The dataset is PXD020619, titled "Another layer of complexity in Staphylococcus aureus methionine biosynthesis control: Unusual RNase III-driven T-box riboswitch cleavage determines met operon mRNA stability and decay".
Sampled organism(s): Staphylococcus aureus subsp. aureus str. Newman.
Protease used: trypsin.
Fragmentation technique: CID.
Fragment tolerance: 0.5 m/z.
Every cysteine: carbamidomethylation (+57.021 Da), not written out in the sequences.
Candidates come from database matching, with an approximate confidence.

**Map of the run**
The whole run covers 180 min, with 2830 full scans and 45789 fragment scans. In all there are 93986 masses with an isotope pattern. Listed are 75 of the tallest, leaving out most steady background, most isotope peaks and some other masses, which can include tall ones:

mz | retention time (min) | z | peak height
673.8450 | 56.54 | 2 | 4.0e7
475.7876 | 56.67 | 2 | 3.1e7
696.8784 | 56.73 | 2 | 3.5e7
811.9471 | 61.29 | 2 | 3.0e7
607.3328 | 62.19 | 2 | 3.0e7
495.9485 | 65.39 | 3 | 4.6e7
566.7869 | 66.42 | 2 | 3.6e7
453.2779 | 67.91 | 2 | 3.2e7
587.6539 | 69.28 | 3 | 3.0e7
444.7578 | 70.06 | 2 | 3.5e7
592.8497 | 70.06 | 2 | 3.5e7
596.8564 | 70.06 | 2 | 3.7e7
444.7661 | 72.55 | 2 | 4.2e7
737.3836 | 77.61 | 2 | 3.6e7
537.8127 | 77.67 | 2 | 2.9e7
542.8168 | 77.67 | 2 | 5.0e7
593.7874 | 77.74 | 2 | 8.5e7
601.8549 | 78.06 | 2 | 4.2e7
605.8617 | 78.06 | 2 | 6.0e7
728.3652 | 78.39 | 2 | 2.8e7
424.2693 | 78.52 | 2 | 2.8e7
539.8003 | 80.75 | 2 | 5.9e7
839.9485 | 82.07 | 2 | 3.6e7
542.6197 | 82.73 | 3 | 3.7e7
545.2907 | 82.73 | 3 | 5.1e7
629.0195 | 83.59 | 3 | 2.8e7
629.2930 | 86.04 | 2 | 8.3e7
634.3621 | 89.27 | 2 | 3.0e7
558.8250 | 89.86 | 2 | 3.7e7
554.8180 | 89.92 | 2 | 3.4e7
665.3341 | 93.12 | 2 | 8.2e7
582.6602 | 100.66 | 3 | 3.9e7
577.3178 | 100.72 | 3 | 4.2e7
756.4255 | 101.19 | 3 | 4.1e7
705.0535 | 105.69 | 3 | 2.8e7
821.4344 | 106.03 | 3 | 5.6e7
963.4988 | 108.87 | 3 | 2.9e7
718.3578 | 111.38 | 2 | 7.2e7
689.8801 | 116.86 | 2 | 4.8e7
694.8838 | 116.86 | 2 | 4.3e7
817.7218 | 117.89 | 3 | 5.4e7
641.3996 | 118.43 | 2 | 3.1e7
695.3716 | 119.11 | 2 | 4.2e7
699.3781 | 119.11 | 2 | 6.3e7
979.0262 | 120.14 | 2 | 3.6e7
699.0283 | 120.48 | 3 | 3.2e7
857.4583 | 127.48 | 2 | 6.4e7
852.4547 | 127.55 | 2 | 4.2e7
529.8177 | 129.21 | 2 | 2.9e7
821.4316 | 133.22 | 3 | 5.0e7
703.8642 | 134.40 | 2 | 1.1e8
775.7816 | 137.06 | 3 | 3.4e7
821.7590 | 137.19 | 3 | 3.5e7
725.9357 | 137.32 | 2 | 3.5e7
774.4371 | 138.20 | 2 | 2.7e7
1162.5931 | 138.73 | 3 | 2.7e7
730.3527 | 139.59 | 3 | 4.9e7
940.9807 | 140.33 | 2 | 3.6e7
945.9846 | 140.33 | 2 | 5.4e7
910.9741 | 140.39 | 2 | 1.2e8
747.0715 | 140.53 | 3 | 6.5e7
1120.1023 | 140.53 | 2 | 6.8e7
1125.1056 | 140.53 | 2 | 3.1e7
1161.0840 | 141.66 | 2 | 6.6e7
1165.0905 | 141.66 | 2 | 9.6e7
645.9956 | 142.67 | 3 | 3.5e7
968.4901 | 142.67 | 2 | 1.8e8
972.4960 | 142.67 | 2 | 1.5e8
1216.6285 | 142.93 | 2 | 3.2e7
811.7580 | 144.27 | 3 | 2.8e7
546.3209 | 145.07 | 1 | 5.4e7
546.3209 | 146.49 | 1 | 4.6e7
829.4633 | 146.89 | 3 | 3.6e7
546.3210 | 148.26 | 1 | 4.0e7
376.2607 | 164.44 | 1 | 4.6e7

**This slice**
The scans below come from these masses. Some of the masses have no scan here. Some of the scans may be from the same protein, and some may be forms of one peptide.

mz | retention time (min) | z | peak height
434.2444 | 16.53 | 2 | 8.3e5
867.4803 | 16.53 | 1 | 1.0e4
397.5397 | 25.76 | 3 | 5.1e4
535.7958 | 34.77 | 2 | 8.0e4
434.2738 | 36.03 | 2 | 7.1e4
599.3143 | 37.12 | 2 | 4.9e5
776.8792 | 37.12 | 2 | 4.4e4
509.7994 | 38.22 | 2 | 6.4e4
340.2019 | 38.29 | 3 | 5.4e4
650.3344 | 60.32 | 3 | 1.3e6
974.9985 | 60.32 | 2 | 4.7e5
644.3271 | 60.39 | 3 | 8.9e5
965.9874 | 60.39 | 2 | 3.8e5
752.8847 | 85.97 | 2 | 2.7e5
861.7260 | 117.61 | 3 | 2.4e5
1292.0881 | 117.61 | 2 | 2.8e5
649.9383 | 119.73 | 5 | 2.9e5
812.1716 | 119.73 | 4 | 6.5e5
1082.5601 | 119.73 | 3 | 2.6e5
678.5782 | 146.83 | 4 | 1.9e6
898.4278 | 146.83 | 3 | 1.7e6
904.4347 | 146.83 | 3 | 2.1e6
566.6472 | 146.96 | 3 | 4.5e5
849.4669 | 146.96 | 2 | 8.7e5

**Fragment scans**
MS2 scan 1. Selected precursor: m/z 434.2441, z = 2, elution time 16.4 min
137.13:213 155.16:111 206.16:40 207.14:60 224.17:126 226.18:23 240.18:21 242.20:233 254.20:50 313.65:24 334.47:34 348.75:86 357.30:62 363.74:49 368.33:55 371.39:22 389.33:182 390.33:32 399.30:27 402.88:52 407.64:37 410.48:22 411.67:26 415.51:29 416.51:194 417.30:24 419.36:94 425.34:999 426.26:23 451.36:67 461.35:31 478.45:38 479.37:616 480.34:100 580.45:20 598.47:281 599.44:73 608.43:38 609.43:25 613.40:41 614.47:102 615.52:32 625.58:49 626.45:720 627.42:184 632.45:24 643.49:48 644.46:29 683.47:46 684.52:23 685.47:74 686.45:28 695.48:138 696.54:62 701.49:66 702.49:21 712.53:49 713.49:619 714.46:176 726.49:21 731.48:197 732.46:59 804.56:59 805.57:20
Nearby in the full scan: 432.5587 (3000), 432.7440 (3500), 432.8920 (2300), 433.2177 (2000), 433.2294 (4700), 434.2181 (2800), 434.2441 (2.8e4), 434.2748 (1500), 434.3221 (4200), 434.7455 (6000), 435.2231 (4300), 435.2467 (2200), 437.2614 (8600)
Labelled peaks: y1+ +K[+8.0142] (155.16), y2+ +S (242.20), y3+ +F (389.33), y5+ +PQ (614.47), y6+ +S (701.49), b2+ +R[+10.0083]S (254.20), b4+ +PQ (479.37), b5+ +F (626.45), b6+ +S (713.49), y1-H2O+ (137.13), y2-H2O+ (224.17), y3-H2O+ (371.39), y6-H2O+ (683.47), b4-H2O+ (461.35), b5-H2O+ (608.43), b6-H2O+ (695.48), a2+ (226.18), a4+ (451.36), a5+ (598.47), a6+ (685.47), precursor-H2O++ (425.34), y3+ M+1 (390.33), b4+ M+1 (480.34), y5+ M+1 (615.52), b5+ M+1 (627.42), y6+ M+1 (702.49), b6+ M+1 (714.46)
Top candidate: R[+10.0083]SPQFSK[+8.0142]
Match confidence: 99%
Alternatives: none found
Source protein: Small ribosomal subunit protein uS9 (rpsI, A6QJ59)

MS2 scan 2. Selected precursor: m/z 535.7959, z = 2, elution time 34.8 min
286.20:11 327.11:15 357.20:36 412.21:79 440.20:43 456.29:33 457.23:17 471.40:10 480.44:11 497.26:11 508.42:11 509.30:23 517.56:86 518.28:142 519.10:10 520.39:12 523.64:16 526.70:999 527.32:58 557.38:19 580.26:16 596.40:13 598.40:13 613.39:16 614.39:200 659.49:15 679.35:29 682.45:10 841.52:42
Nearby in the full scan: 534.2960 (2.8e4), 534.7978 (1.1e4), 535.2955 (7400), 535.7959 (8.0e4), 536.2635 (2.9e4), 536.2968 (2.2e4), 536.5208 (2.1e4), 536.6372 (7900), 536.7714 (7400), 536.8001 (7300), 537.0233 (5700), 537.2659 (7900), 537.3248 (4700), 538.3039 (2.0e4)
Labelled peaks: y2+ +TR[+10.0083] (286.20), y3+ +A (357.20), y4+ +V (456.29), y6+ +GT (614.39), y9+ +GGI (841.52), y9-H2O++ (412.21), b5-NH3+ (440.20), precursor-H2O++ (526.70)
Top candidate: QTGGIGTVATR[+10.0083]
Match confidence: 99%
Alternatives: none found
Source protein: DNA topoisomerase 3 (topB, Q99S17)

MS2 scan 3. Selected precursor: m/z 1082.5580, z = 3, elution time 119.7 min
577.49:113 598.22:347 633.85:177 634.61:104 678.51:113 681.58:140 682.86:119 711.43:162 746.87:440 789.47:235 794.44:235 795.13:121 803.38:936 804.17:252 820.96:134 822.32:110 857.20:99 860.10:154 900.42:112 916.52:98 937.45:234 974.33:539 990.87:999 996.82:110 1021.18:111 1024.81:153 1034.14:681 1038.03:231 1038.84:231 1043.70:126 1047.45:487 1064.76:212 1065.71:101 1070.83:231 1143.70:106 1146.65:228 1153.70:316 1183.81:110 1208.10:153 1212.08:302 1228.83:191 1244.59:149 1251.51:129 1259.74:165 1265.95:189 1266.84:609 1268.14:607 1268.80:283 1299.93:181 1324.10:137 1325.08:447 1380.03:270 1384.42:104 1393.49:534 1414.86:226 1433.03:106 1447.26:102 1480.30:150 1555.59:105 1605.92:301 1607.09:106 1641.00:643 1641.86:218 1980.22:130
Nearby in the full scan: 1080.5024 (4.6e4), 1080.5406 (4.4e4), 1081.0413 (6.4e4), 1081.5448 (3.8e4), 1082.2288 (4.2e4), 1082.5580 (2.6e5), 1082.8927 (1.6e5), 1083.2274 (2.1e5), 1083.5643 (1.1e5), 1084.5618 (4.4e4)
Labelled peaks: y5+ (598.22), y6+ +I (711.43), y8+ +LI (937.45), y11+ +GSF (1228.83), y12+ +A (1299.93), y13+ +D (1414.86), y15+ +PE (1641.00), y15++ (820.96), y18+ +PEL (1980.22), y18++ (990.87), y19++ +I (1047.45), y22++ +R[+10.0083]ID (1244.59), y27++ (1555.59), b9+ (1153.70), b9++ (577.49), b10+ +I (1266.84), b10++ (633.85), b12++ +PE (746.87), b13+ +L (1605.92), b13++ (803.38), b15++ +PE (916.52), b16++ +D (974.33), b21++ (1212.08), b22++ +I (1268.14), b23++ +I (1325.08), b24++ +H (1393.49), b27+++ +QGE (1034.14), b24-H2O++ (1384.42), b18++ or y19-H2O++ (1038.03), b13+ M+1 (1607.09), y15+ M+1 (1641.86)
Top candidate: K[+8.0142]LEHQDR[+10.0083]IDIPELPEDAGSFLIIHQGEQ
Match confidence: 99%
Alternatives: none found
Source protein: RNA binding protein involved in ribosome maturation (rapA, A0A7I0YLW8)

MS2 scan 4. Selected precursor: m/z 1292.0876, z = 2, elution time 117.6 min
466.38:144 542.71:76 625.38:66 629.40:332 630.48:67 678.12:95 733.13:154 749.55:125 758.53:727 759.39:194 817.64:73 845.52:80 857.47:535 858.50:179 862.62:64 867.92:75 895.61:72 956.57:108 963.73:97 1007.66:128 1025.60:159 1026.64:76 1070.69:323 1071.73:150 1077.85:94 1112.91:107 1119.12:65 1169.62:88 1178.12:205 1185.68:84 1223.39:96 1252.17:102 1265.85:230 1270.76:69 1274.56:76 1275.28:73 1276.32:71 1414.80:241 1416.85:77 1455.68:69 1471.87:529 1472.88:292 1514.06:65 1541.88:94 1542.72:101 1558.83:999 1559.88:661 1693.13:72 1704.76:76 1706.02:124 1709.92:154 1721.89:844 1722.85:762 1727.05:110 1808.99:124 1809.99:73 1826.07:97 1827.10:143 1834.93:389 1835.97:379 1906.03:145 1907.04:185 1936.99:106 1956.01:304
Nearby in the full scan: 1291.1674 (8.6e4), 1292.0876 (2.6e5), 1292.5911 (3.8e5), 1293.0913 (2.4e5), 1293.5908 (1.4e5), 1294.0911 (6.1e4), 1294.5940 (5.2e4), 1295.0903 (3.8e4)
Labelled peaks: y3+ +YQR (466.38), y4+ +Y (629.40), y5+ +E (758.53), y6+ +V (857.47), y7+ +V (956.57), y8+ +N (1070.69), y9+ +D (1185.68), y11+ +ND (1414.80), y12+ +G (1471.87), y13+ +S (1558.83), y14+ +Y (1721.89), y15+ +L (1834.93), y16+ +A (1906.03), y20++ (1178.12), b7+ (749.55), b8+ +L (862.62), b9+ +Y (1025.60), b11+ +SG (1169.62), b17+ (1826.07), y13-NH3+ (1541.88), y14-NH3+ (1704.76), b8-NH3+ (845.52), b9-H2O+ (1007.66), b12-H2O+ (1265.85), b16-NH3+ (1709.92), b17-NH3+ (1808.99), b18-H2O+ (1936.99), y4+ M+1 (630.48), y5+ M+1 (759.39), y6+ M+1 (858.50), b9+ M+1 (1026.64), y8+ M+1 (1071.73), y12+ M+1 (1472.88), y13-NH3+ M+1 (1542.72), y13+ M+1 (1559.88), y14+ M+1 (1722.85), b17-NH3+ M+1 (1809.99), y15+ M+1 (1835.97), y16+ M+1 (1907.04)
Top candidate: IDTNSFALYSGNDDNVVEYYQR
Match confidence: 99%
Alternatives: none found
Source protein: 4-hydroxy-tetrahydrodipicolinate synthase (dapA, A6QGU6)

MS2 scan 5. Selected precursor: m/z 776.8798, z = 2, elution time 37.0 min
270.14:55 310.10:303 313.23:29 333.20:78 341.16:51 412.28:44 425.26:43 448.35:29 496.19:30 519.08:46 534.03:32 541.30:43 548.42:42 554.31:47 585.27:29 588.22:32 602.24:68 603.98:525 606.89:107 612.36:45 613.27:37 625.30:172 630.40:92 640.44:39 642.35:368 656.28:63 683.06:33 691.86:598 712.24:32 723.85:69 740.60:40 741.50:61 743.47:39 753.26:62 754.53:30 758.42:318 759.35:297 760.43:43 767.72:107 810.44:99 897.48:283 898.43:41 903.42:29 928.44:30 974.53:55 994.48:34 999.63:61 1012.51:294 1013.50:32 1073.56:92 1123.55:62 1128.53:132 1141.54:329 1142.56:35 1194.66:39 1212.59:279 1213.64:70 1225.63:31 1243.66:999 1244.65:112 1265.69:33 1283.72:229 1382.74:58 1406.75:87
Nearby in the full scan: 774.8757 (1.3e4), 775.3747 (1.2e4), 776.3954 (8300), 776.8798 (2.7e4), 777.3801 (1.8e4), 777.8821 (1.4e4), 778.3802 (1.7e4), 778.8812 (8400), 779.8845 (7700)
Labelled peaks: y2+ +YK (310.10), y3+ +D (425.26), y4+ +E (554.31), y5+ +A (625.30), y7+ +GK (810.44), y8+ +S (897.48), y9+ +D (1012.51), y10+ +E (1141.54), y11+ +A (1212.59), y11++ (606.89), y12+ +A (1283.72), y12++ (642.35), y13+ +V (1382.74), y13++ (691.86), y14++ +V (741.50), b3+ +AVV (270.14), b4+ +A (341.16), b5+ +A (412.28), b6+ +E (541.30), b7+ +D (656.28), b8+ +S (743.47), b10+ +GK (928.44), b11+ +A (999.63), b12+ +E (1128.53), b13+ +D (1243.66), b14+ +Y (1406.75), y9-H2O+ (994.48), y10-H2O+ (1123.55), y11-H2O+ (1194.66), y12-H2O+ (1265.69), b13-H2O+ (1225.63), a4+ (313.23), precursor-H2O++ (767.72), y8+ M+1 (898.43), y9+ M+1 (1013.50), y10+ M+1 (1142.56), y11+ M+1 (1213.64), b13+ M+1 (1244.65)
Top candidate: AVVAAEDSGKAEDYK
Match confidence: 99%
Alternatives: none found
Source protein: Uncharacterized protein SAV0968 (SAV0968, Q99VC2)

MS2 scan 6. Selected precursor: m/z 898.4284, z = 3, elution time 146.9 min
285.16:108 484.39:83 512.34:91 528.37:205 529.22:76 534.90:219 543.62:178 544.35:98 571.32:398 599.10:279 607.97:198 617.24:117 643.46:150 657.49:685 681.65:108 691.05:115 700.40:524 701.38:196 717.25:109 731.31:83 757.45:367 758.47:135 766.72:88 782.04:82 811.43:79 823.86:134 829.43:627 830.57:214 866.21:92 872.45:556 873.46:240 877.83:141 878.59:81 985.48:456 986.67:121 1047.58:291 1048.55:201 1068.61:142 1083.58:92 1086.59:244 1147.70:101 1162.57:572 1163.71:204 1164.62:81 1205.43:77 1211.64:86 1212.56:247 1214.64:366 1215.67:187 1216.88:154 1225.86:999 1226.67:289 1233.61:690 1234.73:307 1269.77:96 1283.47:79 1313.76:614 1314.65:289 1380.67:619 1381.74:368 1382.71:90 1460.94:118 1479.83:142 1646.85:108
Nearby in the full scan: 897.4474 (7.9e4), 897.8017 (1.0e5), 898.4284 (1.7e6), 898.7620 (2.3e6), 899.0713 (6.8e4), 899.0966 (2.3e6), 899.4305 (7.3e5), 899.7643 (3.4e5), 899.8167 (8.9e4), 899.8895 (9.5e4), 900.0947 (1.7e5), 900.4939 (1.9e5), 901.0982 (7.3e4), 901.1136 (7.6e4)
Labelled peaks: y4+ (528.37), y5+ +D (643.46), y6+ +G (700.40), y7+ +E (829.43), y9+ +FA (1047.58), y10+ +D (1162.57), y11+ +A (1233.61), y11++ (617.24), y12+ +F (1380.67), y12++ (691.05), y13+ +V (1479.83), b5+ (571.32), b6+ +W (757.45), b7+ +D (872.45), b8+ +L (985.48), b9+ +T (1086.59), b10+ +Q (1214.64), b11+ +V (1313.76), b11++ (657.49), b13++ +FA (766.72), b14+ +D (1646.85), b14++ (823.86), b19++ (1083.58), b21++ +FH (1225.86), y7-H2O+ (811.43), b9-H2O+ (1068.61), b10++ or y16+++ (607.97), b12++ or y13-H2O++ (731.31), y4+ M+1 (529.22), y6+ M+1 (701.38), b6+ M+1 (758.47), y7+ M+1 (830.57), b7+ M+1 (873.46), b8+ M+1 (986.67), y9+ M+1 (1048.55), y10+ M+1 (1163.71), b10+ M+1 (1215.67), y11+ M+1 (1234.73), b11+ M+1 (1314.65), y12+ M+1 (1381.74)
Top candidate: REDAVWDLTQVFADFAEGDFHPK
Match confidence: 99%
Alternatives: none found
Source protein: Uncharacterized protein SAV0968 (SAV0968, Q99VC2)

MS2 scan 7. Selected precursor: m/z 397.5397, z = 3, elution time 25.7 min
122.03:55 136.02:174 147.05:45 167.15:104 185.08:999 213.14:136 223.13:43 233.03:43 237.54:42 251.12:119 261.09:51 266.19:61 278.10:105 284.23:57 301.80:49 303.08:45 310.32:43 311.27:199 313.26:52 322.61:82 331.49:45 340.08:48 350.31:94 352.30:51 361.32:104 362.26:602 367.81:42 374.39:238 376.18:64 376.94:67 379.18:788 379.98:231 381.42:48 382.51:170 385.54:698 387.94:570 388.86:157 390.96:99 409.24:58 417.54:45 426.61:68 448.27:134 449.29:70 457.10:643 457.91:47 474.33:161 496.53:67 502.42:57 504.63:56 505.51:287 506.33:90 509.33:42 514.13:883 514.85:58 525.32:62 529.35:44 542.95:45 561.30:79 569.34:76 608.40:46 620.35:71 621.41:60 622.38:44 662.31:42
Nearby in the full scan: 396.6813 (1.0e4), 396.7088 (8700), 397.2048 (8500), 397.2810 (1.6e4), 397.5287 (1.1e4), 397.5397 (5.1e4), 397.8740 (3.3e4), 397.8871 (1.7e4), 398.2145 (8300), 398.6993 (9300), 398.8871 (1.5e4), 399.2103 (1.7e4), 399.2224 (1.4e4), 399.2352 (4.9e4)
Labelled peaks: y3+ +GVK[+8.0142] (311.27), y4+ +Y (474.33), y5+ +S (561.30), y6+ +T (662.31), y8++ +DK[+8.0142] (457.10), y9++ +N (514.13), b2+ +YN (278.10), b4+ +DK[+8.0142] (529.35), y7-H2O++ (390.96), y8-H2O++ (448.27), y9-H2O++ (505.51), b6-H2O++ (350.31), imm(Y) (136.02)
Top candidate: YNDK[+8.0142]TSYGVK[+8.0142]
Match confidence: 99%
Alternatives: none found
Source protein: Uncharacterized protein SAV0968 (SAV0968, Q99VC2)

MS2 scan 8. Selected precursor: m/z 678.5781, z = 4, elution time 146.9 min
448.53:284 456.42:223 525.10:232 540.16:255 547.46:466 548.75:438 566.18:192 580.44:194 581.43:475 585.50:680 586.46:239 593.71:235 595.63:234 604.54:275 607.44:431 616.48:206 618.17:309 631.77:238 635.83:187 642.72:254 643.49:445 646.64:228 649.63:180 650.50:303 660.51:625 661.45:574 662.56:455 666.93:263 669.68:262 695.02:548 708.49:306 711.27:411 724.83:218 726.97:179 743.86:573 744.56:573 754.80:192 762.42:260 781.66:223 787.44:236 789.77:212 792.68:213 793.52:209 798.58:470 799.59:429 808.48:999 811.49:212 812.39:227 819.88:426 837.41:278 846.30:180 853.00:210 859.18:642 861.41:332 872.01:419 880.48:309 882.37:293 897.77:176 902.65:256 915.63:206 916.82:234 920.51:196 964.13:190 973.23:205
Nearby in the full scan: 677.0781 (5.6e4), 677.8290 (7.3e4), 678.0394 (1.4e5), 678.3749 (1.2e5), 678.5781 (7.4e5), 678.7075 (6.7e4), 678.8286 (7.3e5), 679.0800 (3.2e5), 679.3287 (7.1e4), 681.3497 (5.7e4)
Labelled peaks: y6+ (708.49), y7+ +E (837.41), y12++ (695.02), y13++ +V (744.56), y14++ +Q (808.48), y15++ +T (859.18), y16++ +L (915.63), y17++ +D (973.23), y18+++ +W (711.27), b5+ (581.43), b7+ +WD (882.37), b15++ (902.65)
Top candidate: R[+10.0083]EDAVWDLTQVFADFAEGDFHPK[+8.0142]
Match confidence: 99%
Alternatives: none found
Source protein: Uncharacterized protein SAV0968 (SAV0968, Q99VC2)

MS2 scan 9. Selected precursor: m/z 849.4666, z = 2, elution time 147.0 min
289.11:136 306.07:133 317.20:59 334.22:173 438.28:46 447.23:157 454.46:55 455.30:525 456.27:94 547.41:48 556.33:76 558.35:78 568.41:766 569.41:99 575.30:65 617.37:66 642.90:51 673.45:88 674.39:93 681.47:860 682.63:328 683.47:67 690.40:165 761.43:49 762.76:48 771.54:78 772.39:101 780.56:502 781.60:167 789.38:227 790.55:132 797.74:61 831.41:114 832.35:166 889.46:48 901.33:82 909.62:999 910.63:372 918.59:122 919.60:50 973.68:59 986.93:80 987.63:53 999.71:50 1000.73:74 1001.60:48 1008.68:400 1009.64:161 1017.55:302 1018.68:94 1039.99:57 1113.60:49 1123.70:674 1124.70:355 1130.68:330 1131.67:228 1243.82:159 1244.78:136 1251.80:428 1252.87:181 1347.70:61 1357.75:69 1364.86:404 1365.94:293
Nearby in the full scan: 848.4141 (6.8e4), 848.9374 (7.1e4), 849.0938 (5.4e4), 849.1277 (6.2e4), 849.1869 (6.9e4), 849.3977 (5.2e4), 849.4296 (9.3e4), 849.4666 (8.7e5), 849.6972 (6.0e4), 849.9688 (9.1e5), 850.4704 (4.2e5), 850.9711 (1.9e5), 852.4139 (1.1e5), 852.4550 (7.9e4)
Labelled peaks: y4+ (455.30), y5+ +I (568.41), y6+ +L (681.47), y7+ +V (780.56), y8+ +E (909.62), y9+ +V (1008.68), y10+ +D (1123.70), y11+ +Q (1251.80), y12+ +L (1364.86), b2+ +WF (334.22), b3+ +L (447.23), b4+ +Q (575.30), b5+ +D (690.40), b6+ +V (789.38), b7+ +E (918.59), b8+ +V (1017.55), b9+ +L (1130.68), b10+ +I (1243.82), b11+ +N (1357.75), y4-NH3+ (438.28), y11-H2O++ (617.37), b2-NH3+ (317.20), b4-NH3+ (558.35), b5-NH3+ (673.45), b6-H2O+ (771.54), b6-NH3+ (772.39), b9-NH3+ (1113.60), a2+ (306.07), a4+ (547.41), a6+ (761.43), y4+ M+1 (456.27), y5+ M+1 (569.41), y6+ M+1 (682.63), y7+ M+1 (781.60), b6+ M+1 (790.55), y8+ M+1 (910.63), b7+ M+1 (919.60), y9+ M+1 (1009.64), b8+ M+1 (1018.68), y10+ M+1 (1124.70), b9+ M+1 (1131.67), b10+ M+1 (1244.78), y11+ M+1 (1252.87), y12+ M+1 (1365.94)
Top candidate: WFLQDVEVLINGVR[+10.0083]
Match confidence: 99%
Alternatives: none found
Source protein: RNA binding protein involved in ribosome maturation (rapA, A0A7I0YLW8)

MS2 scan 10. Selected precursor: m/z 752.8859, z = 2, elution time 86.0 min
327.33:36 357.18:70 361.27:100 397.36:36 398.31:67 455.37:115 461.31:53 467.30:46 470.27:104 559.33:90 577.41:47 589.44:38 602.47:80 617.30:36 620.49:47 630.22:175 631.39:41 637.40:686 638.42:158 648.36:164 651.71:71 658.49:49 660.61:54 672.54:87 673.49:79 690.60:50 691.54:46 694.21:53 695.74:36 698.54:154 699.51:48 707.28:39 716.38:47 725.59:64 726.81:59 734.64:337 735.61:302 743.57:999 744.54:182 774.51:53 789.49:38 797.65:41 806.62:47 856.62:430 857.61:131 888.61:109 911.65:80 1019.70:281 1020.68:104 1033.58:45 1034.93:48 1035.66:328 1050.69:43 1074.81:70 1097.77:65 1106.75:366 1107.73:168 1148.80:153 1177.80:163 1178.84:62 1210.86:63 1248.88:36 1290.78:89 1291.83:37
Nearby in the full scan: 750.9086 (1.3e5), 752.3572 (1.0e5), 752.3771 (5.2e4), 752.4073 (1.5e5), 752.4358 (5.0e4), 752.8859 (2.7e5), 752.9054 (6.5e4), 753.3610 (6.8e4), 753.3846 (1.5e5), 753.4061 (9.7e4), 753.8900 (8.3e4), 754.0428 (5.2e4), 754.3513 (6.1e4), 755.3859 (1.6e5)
Labelled peaks: y4+ (455.37), y5+ +F (602.47), y7+ +TA (774.51), y8+ +N (888.61), y9+ +F (1035.66), y10+ +I (1148.80), b3+ +NNQ (357.18), b4+ +I (470.27), b5+ +F (617.30), b9+ (1050.69), b9-NH3+ (1033.58), a5+ (589.44), precursor-H2O++ (743.57)
Top candidate: NNQIFNTAFSVNK[+8.0142]
Match confidence: 99%
Alternatives: none found
Source protein: Hydrolase in agr operon (P55177)

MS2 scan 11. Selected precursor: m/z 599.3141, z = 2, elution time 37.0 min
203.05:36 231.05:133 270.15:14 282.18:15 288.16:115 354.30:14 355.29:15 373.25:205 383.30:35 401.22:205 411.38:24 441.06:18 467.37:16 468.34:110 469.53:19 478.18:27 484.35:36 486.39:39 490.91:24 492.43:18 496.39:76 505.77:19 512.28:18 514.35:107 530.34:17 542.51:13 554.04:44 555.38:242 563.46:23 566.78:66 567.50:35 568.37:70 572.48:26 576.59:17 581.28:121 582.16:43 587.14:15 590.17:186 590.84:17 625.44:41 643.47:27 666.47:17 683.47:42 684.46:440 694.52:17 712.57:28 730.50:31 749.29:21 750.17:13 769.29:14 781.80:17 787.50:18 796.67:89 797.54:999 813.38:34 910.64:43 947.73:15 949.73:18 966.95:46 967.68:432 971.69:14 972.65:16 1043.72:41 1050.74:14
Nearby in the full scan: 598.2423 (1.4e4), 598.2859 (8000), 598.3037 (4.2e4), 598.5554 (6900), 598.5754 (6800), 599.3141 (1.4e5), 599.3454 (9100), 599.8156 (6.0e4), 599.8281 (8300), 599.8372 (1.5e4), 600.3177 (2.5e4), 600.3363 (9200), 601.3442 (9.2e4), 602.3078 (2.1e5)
Labelled peaks: y3+ +QAK[+8.0142] (354.30), y4+ +G (411.38), y5+ +G (468.34), y6+ +S (555.38), y7+ +E (684.46), y8+ +I (797.54), y9+ +I (910.64), y10+ +G (967.68), y10++ (484.35), b2+ +TE (231.05), b3+ +G (288.16), b4+ +I (401.22), b5+ +I (514.35), b6+ +E (643.47), b7+ +S (730.50), b8+ +G (787.50), b11+ +GQA (1043.72), b4-H2O+ (383.30), b5-H2O+ (496.39), b6-H2O+ (625.44), b7-H2O+ (712.57), a2+ (203.05), a4+ (373.25), a5+ (486.39), precursor-H2O++ (590.17), y5+ M+1 (469.53)
Top candidate: TEGIIESGGQAK[+8.0142]
Match confidence: 99%
Alternatives: none found
Source protein: RNA binding protein involved in ribosome maturation (rapA, A0A7I0YLW8)

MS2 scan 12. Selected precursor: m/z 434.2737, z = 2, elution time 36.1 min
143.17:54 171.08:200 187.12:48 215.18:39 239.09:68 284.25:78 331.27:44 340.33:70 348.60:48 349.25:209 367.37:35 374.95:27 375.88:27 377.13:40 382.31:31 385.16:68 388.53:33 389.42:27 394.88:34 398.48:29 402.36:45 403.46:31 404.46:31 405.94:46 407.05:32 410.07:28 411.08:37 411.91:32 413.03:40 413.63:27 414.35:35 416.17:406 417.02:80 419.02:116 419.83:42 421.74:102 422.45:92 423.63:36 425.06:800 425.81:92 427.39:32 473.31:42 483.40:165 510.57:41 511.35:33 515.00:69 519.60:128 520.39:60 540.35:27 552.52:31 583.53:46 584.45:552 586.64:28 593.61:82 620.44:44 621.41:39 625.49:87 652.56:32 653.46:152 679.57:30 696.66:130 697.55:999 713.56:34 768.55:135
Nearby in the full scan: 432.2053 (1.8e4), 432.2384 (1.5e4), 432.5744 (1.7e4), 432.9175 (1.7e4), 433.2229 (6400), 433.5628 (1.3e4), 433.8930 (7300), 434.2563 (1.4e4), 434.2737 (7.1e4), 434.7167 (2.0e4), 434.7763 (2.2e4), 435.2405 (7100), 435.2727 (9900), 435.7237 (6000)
Labelled peaks: y3+ +QVK[+8.0142] (382.31), y4+ +T (483.40), y5+ +T (584.45), y6+ +I (697.55), y6++ (349.25), y7+ +A (768.55), b2+ +VA (171.08), b3+ +I (284.25), b7+ (713.56), y6-H2O+ (679.57), b4-H2O+ (367.37), a2+ (143.17), precursor-H2O++ (425.06)
Top candidate: VAITTQVK[+8.0142]
Match confidence: 99%
Alternatives: none found
Source protein: Molybdenum cofactor biosynthesis protein B (moaB, P65406)

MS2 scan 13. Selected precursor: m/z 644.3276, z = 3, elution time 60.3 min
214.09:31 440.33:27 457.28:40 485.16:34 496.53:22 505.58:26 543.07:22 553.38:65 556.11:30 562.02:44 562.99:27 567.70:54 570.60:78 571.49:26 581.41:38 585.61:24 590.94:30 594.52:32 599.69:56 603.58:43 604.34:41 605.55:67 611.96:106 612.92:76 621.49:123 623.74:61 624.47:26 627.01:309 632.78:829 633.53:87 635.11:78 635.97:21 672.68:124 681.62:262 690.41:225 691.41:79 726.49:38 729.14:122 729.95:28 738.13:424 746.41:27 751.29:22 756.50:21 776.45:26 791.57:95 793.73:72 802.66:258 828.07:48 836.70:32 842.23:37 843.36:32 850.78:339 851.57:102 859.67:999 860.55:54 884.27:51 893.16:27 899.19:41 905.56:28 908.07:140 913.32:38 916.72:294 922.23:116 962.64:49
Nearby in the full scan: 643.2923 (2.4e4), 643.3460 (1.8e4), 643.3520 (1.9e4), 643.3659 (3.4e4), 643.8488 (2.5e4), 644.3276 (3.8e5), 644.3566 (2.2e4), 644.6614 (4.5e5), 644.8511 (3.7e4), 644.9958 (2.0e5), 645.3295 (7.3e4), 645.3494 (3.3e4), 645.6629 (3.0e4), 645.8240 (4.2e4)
Labelled peaks: y5+ (633.53), y6+ +G (690.41), y7+ +T (791.57), y8+ +N (905.56), y9+ +G (962.64), y11++ +QD (603.58), y12++ +R (681.62), y13++ +I (738.13), y14++ +E (802.66), y15++ +N (859.67), y16++ +N (916.72), b2+ +VN (214.09), b4+ +NE (457.28), b6+ +IR (726.49), b11++ (621.49), b16++ (893.16), y13-H2O++ (729.14), y15-H2O++ (850.78), b4-NH3+ (440.33), y12-H2O++ or y6-H2O+ (672.68), y6+ M+1 (691.41)
Top candidate: VNNEIRQDGNTGEMILK
Match confidence: 99%
Alternatives: none found
Source protein: Uncharacterized protein SAV0968 (SAV0968, Q99VC2)

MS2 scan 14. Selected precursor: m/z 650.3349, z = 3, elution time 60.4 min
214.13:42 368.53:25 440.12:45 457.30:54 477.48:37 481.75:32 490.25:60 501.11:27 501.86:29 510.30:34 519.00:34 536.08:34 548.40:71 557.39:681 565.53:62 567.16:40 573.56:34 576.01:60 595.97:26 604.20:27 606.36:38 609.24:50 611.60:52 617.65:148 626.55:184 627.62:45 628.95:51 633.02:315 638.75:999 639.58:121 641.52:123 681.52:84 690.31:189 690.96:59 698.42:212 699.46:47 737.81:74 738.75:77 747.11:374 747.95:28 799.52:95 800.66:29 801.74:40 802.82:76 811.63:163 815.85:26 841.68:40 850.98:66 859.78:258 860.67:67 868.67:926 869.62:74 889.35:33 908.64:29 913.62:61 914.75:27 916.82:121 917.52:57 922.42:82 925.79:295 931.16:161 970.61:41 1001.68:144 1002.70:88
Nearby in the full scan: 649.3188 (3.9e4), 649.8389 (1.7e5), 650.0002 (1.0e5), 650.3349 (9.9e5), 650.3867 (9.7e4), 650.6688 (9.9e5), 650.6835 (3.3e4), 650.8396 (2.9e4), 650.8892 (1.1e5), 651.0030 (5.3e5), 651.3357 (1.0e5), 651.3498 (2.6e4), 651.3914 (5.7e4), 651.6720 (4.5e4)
Against scan 13, this peptide measures about 18.02 Da heavier. Shared peaks include scan 13's b2+. Shifted by that mass, divided by the ion's charge: that scan's y12++ to 690.31, y13++ to 747.11, y14++ to 811.63, y15++ to 868.67, y16++ to 925.79.
Labelled peaks: y5+ (641.52), y6+ +G (698.42), y7+ +T (799.52), y8+ +N (913.62), y9+ +G (970.61), y12++ +R[+10.0083]QD (690.31), y13++ +I (747.11), y14++ +E (811.63), y15++ +N (868.67), y16++ +N (925.79), b2+ +VN (214.13), b9++ (519.00), b10++ +N (576.01), b11++ +T (626.55), b15++ (841.68), y16+++ or b11-H2O++ (617.65), y6-NH3+ or y12-H2O++ (681.52), y6+ M+1 (699.46), y7+ M+1 (800.66), y8+ M+1 (914.75)
Top candidate: VNNEIR[+10.0083]QDGNTGEMILK[+8.0142]
Match confidence: 99%
Alternatives: none found
Source protein: Uncharacterized protein SAV0968 (SAV0968, Q99VC2)

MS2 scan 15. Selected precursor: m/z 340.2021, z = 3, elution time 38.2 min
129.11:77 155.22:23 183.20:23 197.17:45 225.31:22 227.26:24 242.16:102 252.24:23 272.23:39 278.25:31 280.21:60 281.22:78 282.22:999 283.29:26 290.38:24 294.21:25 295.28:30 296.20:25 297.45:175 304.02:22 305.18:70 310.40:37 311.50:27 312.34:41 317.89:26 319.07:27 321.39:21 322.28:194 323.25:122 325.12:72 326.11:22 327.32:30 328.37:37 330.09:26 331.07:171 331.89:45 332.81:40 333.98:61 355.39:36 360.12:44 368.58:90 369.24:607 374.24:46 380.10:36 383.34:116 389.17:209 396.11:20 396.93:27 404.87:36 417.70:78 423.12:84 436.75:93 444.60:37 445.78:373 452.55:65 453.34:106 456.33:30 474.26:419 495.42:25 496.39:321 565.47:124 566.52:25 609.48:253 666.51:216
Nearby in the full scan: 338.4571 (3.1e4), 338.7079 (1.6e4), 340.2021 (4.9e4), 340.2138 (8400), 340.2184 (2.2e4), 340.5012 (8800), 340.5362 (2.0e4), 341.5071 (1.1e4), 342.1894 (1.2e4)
Labelled peaks: y2+ +PR[+10.0083] (282.22), y6++ (389.17), y7++ +L (445.78), y8++ +G (474.26), b2+ +AG (129.11), b3+ +L (242.16), b4+ +L (355.39), b5+ +T (456.33), b7++ +R[+10.0083]D (369.24)
Top candidate: AGLLTR[+10.0083]DPR[+10.0083]
Match confidence: 99%
Alternatives: none found
Source protein: Small ribosomal subunit protein uS9 (rpsI, A6QJ59)

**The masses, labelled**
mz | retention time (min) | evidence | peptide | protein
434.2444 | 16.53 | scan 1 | R[+10.0083]SPQFSK[+8.0142] | rpsI
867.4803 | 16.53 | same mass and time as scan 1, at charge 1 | R[+10.0083]SPQFSK[+8.0142] | rpsI
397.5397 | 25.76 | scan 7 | YNDK[+8.0142]TSYGVK[+8.0142] | SAV0968
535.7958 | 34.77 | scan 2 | QTGGIGTVATR[+10.0083] | topB
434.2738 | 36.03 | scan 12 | VAITTQVK[+8.0142] | moaB
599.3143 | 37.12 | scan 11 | TEGIIESGGQAK[+8.0142] | rapA
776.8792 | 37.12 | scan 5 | AVVAAEDSGKAEDYK | SAV0968
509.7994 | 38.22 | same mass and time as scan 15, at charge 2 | AGLLTR[+10.0083]DPR[+10.0083] | rpsI
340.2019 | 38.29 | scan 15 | AGLLTR[+10.0083]DPR[+10.0083] | rpsI
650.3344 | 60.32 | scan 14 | VNNEIR[+10.0083]QDGNTGEMILK[+8.0142] | SAV0968
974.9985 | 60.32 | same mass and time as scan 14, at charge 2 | VNNEIR[+10.0083]QDGNTGEMILK[+8.0142] | SAV0968
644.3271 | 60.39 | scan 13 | VNNEIRQDGNTGEMILK | SAV0968
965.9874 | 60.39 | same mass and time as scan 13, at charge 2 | VNNEIRQDGNTGEMILK | SAV0968
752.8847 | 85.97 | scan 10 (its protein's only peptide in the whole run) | NNQIFNTAFSVNK[+8.0142] | Hydrolase in agr operon (P55177) (rests on one peptide)
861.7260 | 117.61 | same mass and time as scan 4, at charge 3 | IDTNSFALYSGNDDNVVEYYQR | dapA
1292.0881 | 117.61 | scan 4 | IDTNSFALYSGNDDNVVEYYQR | dapA
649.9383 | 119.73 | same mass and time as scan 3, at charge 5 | K[+8.0142]LEHQDR[+10.0083]IDIPELPEDAGSFLIIHQGEQ | rapA
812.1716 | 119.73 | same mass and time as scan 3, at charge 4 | K[+8.0142]LEHQDR[+10.0083]IDIPELPEDAGSFLIIHQGEQ | rapA
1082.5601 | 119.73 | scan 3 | K[+8.0142]LEHQDR[+10.0083]IDIPELPEDAGSFLIIHQGEQ | rapA
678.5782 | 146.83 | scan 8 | R[+10.0083]EDAVWDLTQVFADFAEGDFHPK[+8.0142] | SAV0968
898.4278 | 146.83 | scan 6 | REDAVWDLTQVFADFAEGDFHPK | SAV0968
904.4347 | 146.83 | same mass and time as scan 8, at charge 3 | R[+10.0083]EDAVWDLTQVFADFAEGDFHPK[+8.0142] | SAV0968
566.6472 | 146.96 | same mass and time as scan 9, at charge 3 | WFLQDVEVLINGVR[+10.0083] | rapA
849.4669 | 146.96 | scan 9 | WFLQDVEVLINGVR[+10.0083] | rapA

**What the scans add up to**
- Scans 1 and 15: 2 peptides of Small ribosomal subunit protein uS9 (rpsI, A6QJ59). These scans cover residues 101-109 and 123-129 of its 130 residues.
- Scans 3, 9 and 11: 3 peptides of RNA binding protein involved in ribosome maturation (rapA, A0A7I0YLW8). These scans cover residues 19-44 and 51-78 of its 78 residues.
- Scans 5, 6, 7, 8, 13 and 14: 4 peptides of Uncharacterized protein SAV0968 (SAV0968, Q99VC2). These scans cover residues 8-17, 20-42, 63-77 and 224-240 of its 300 residues.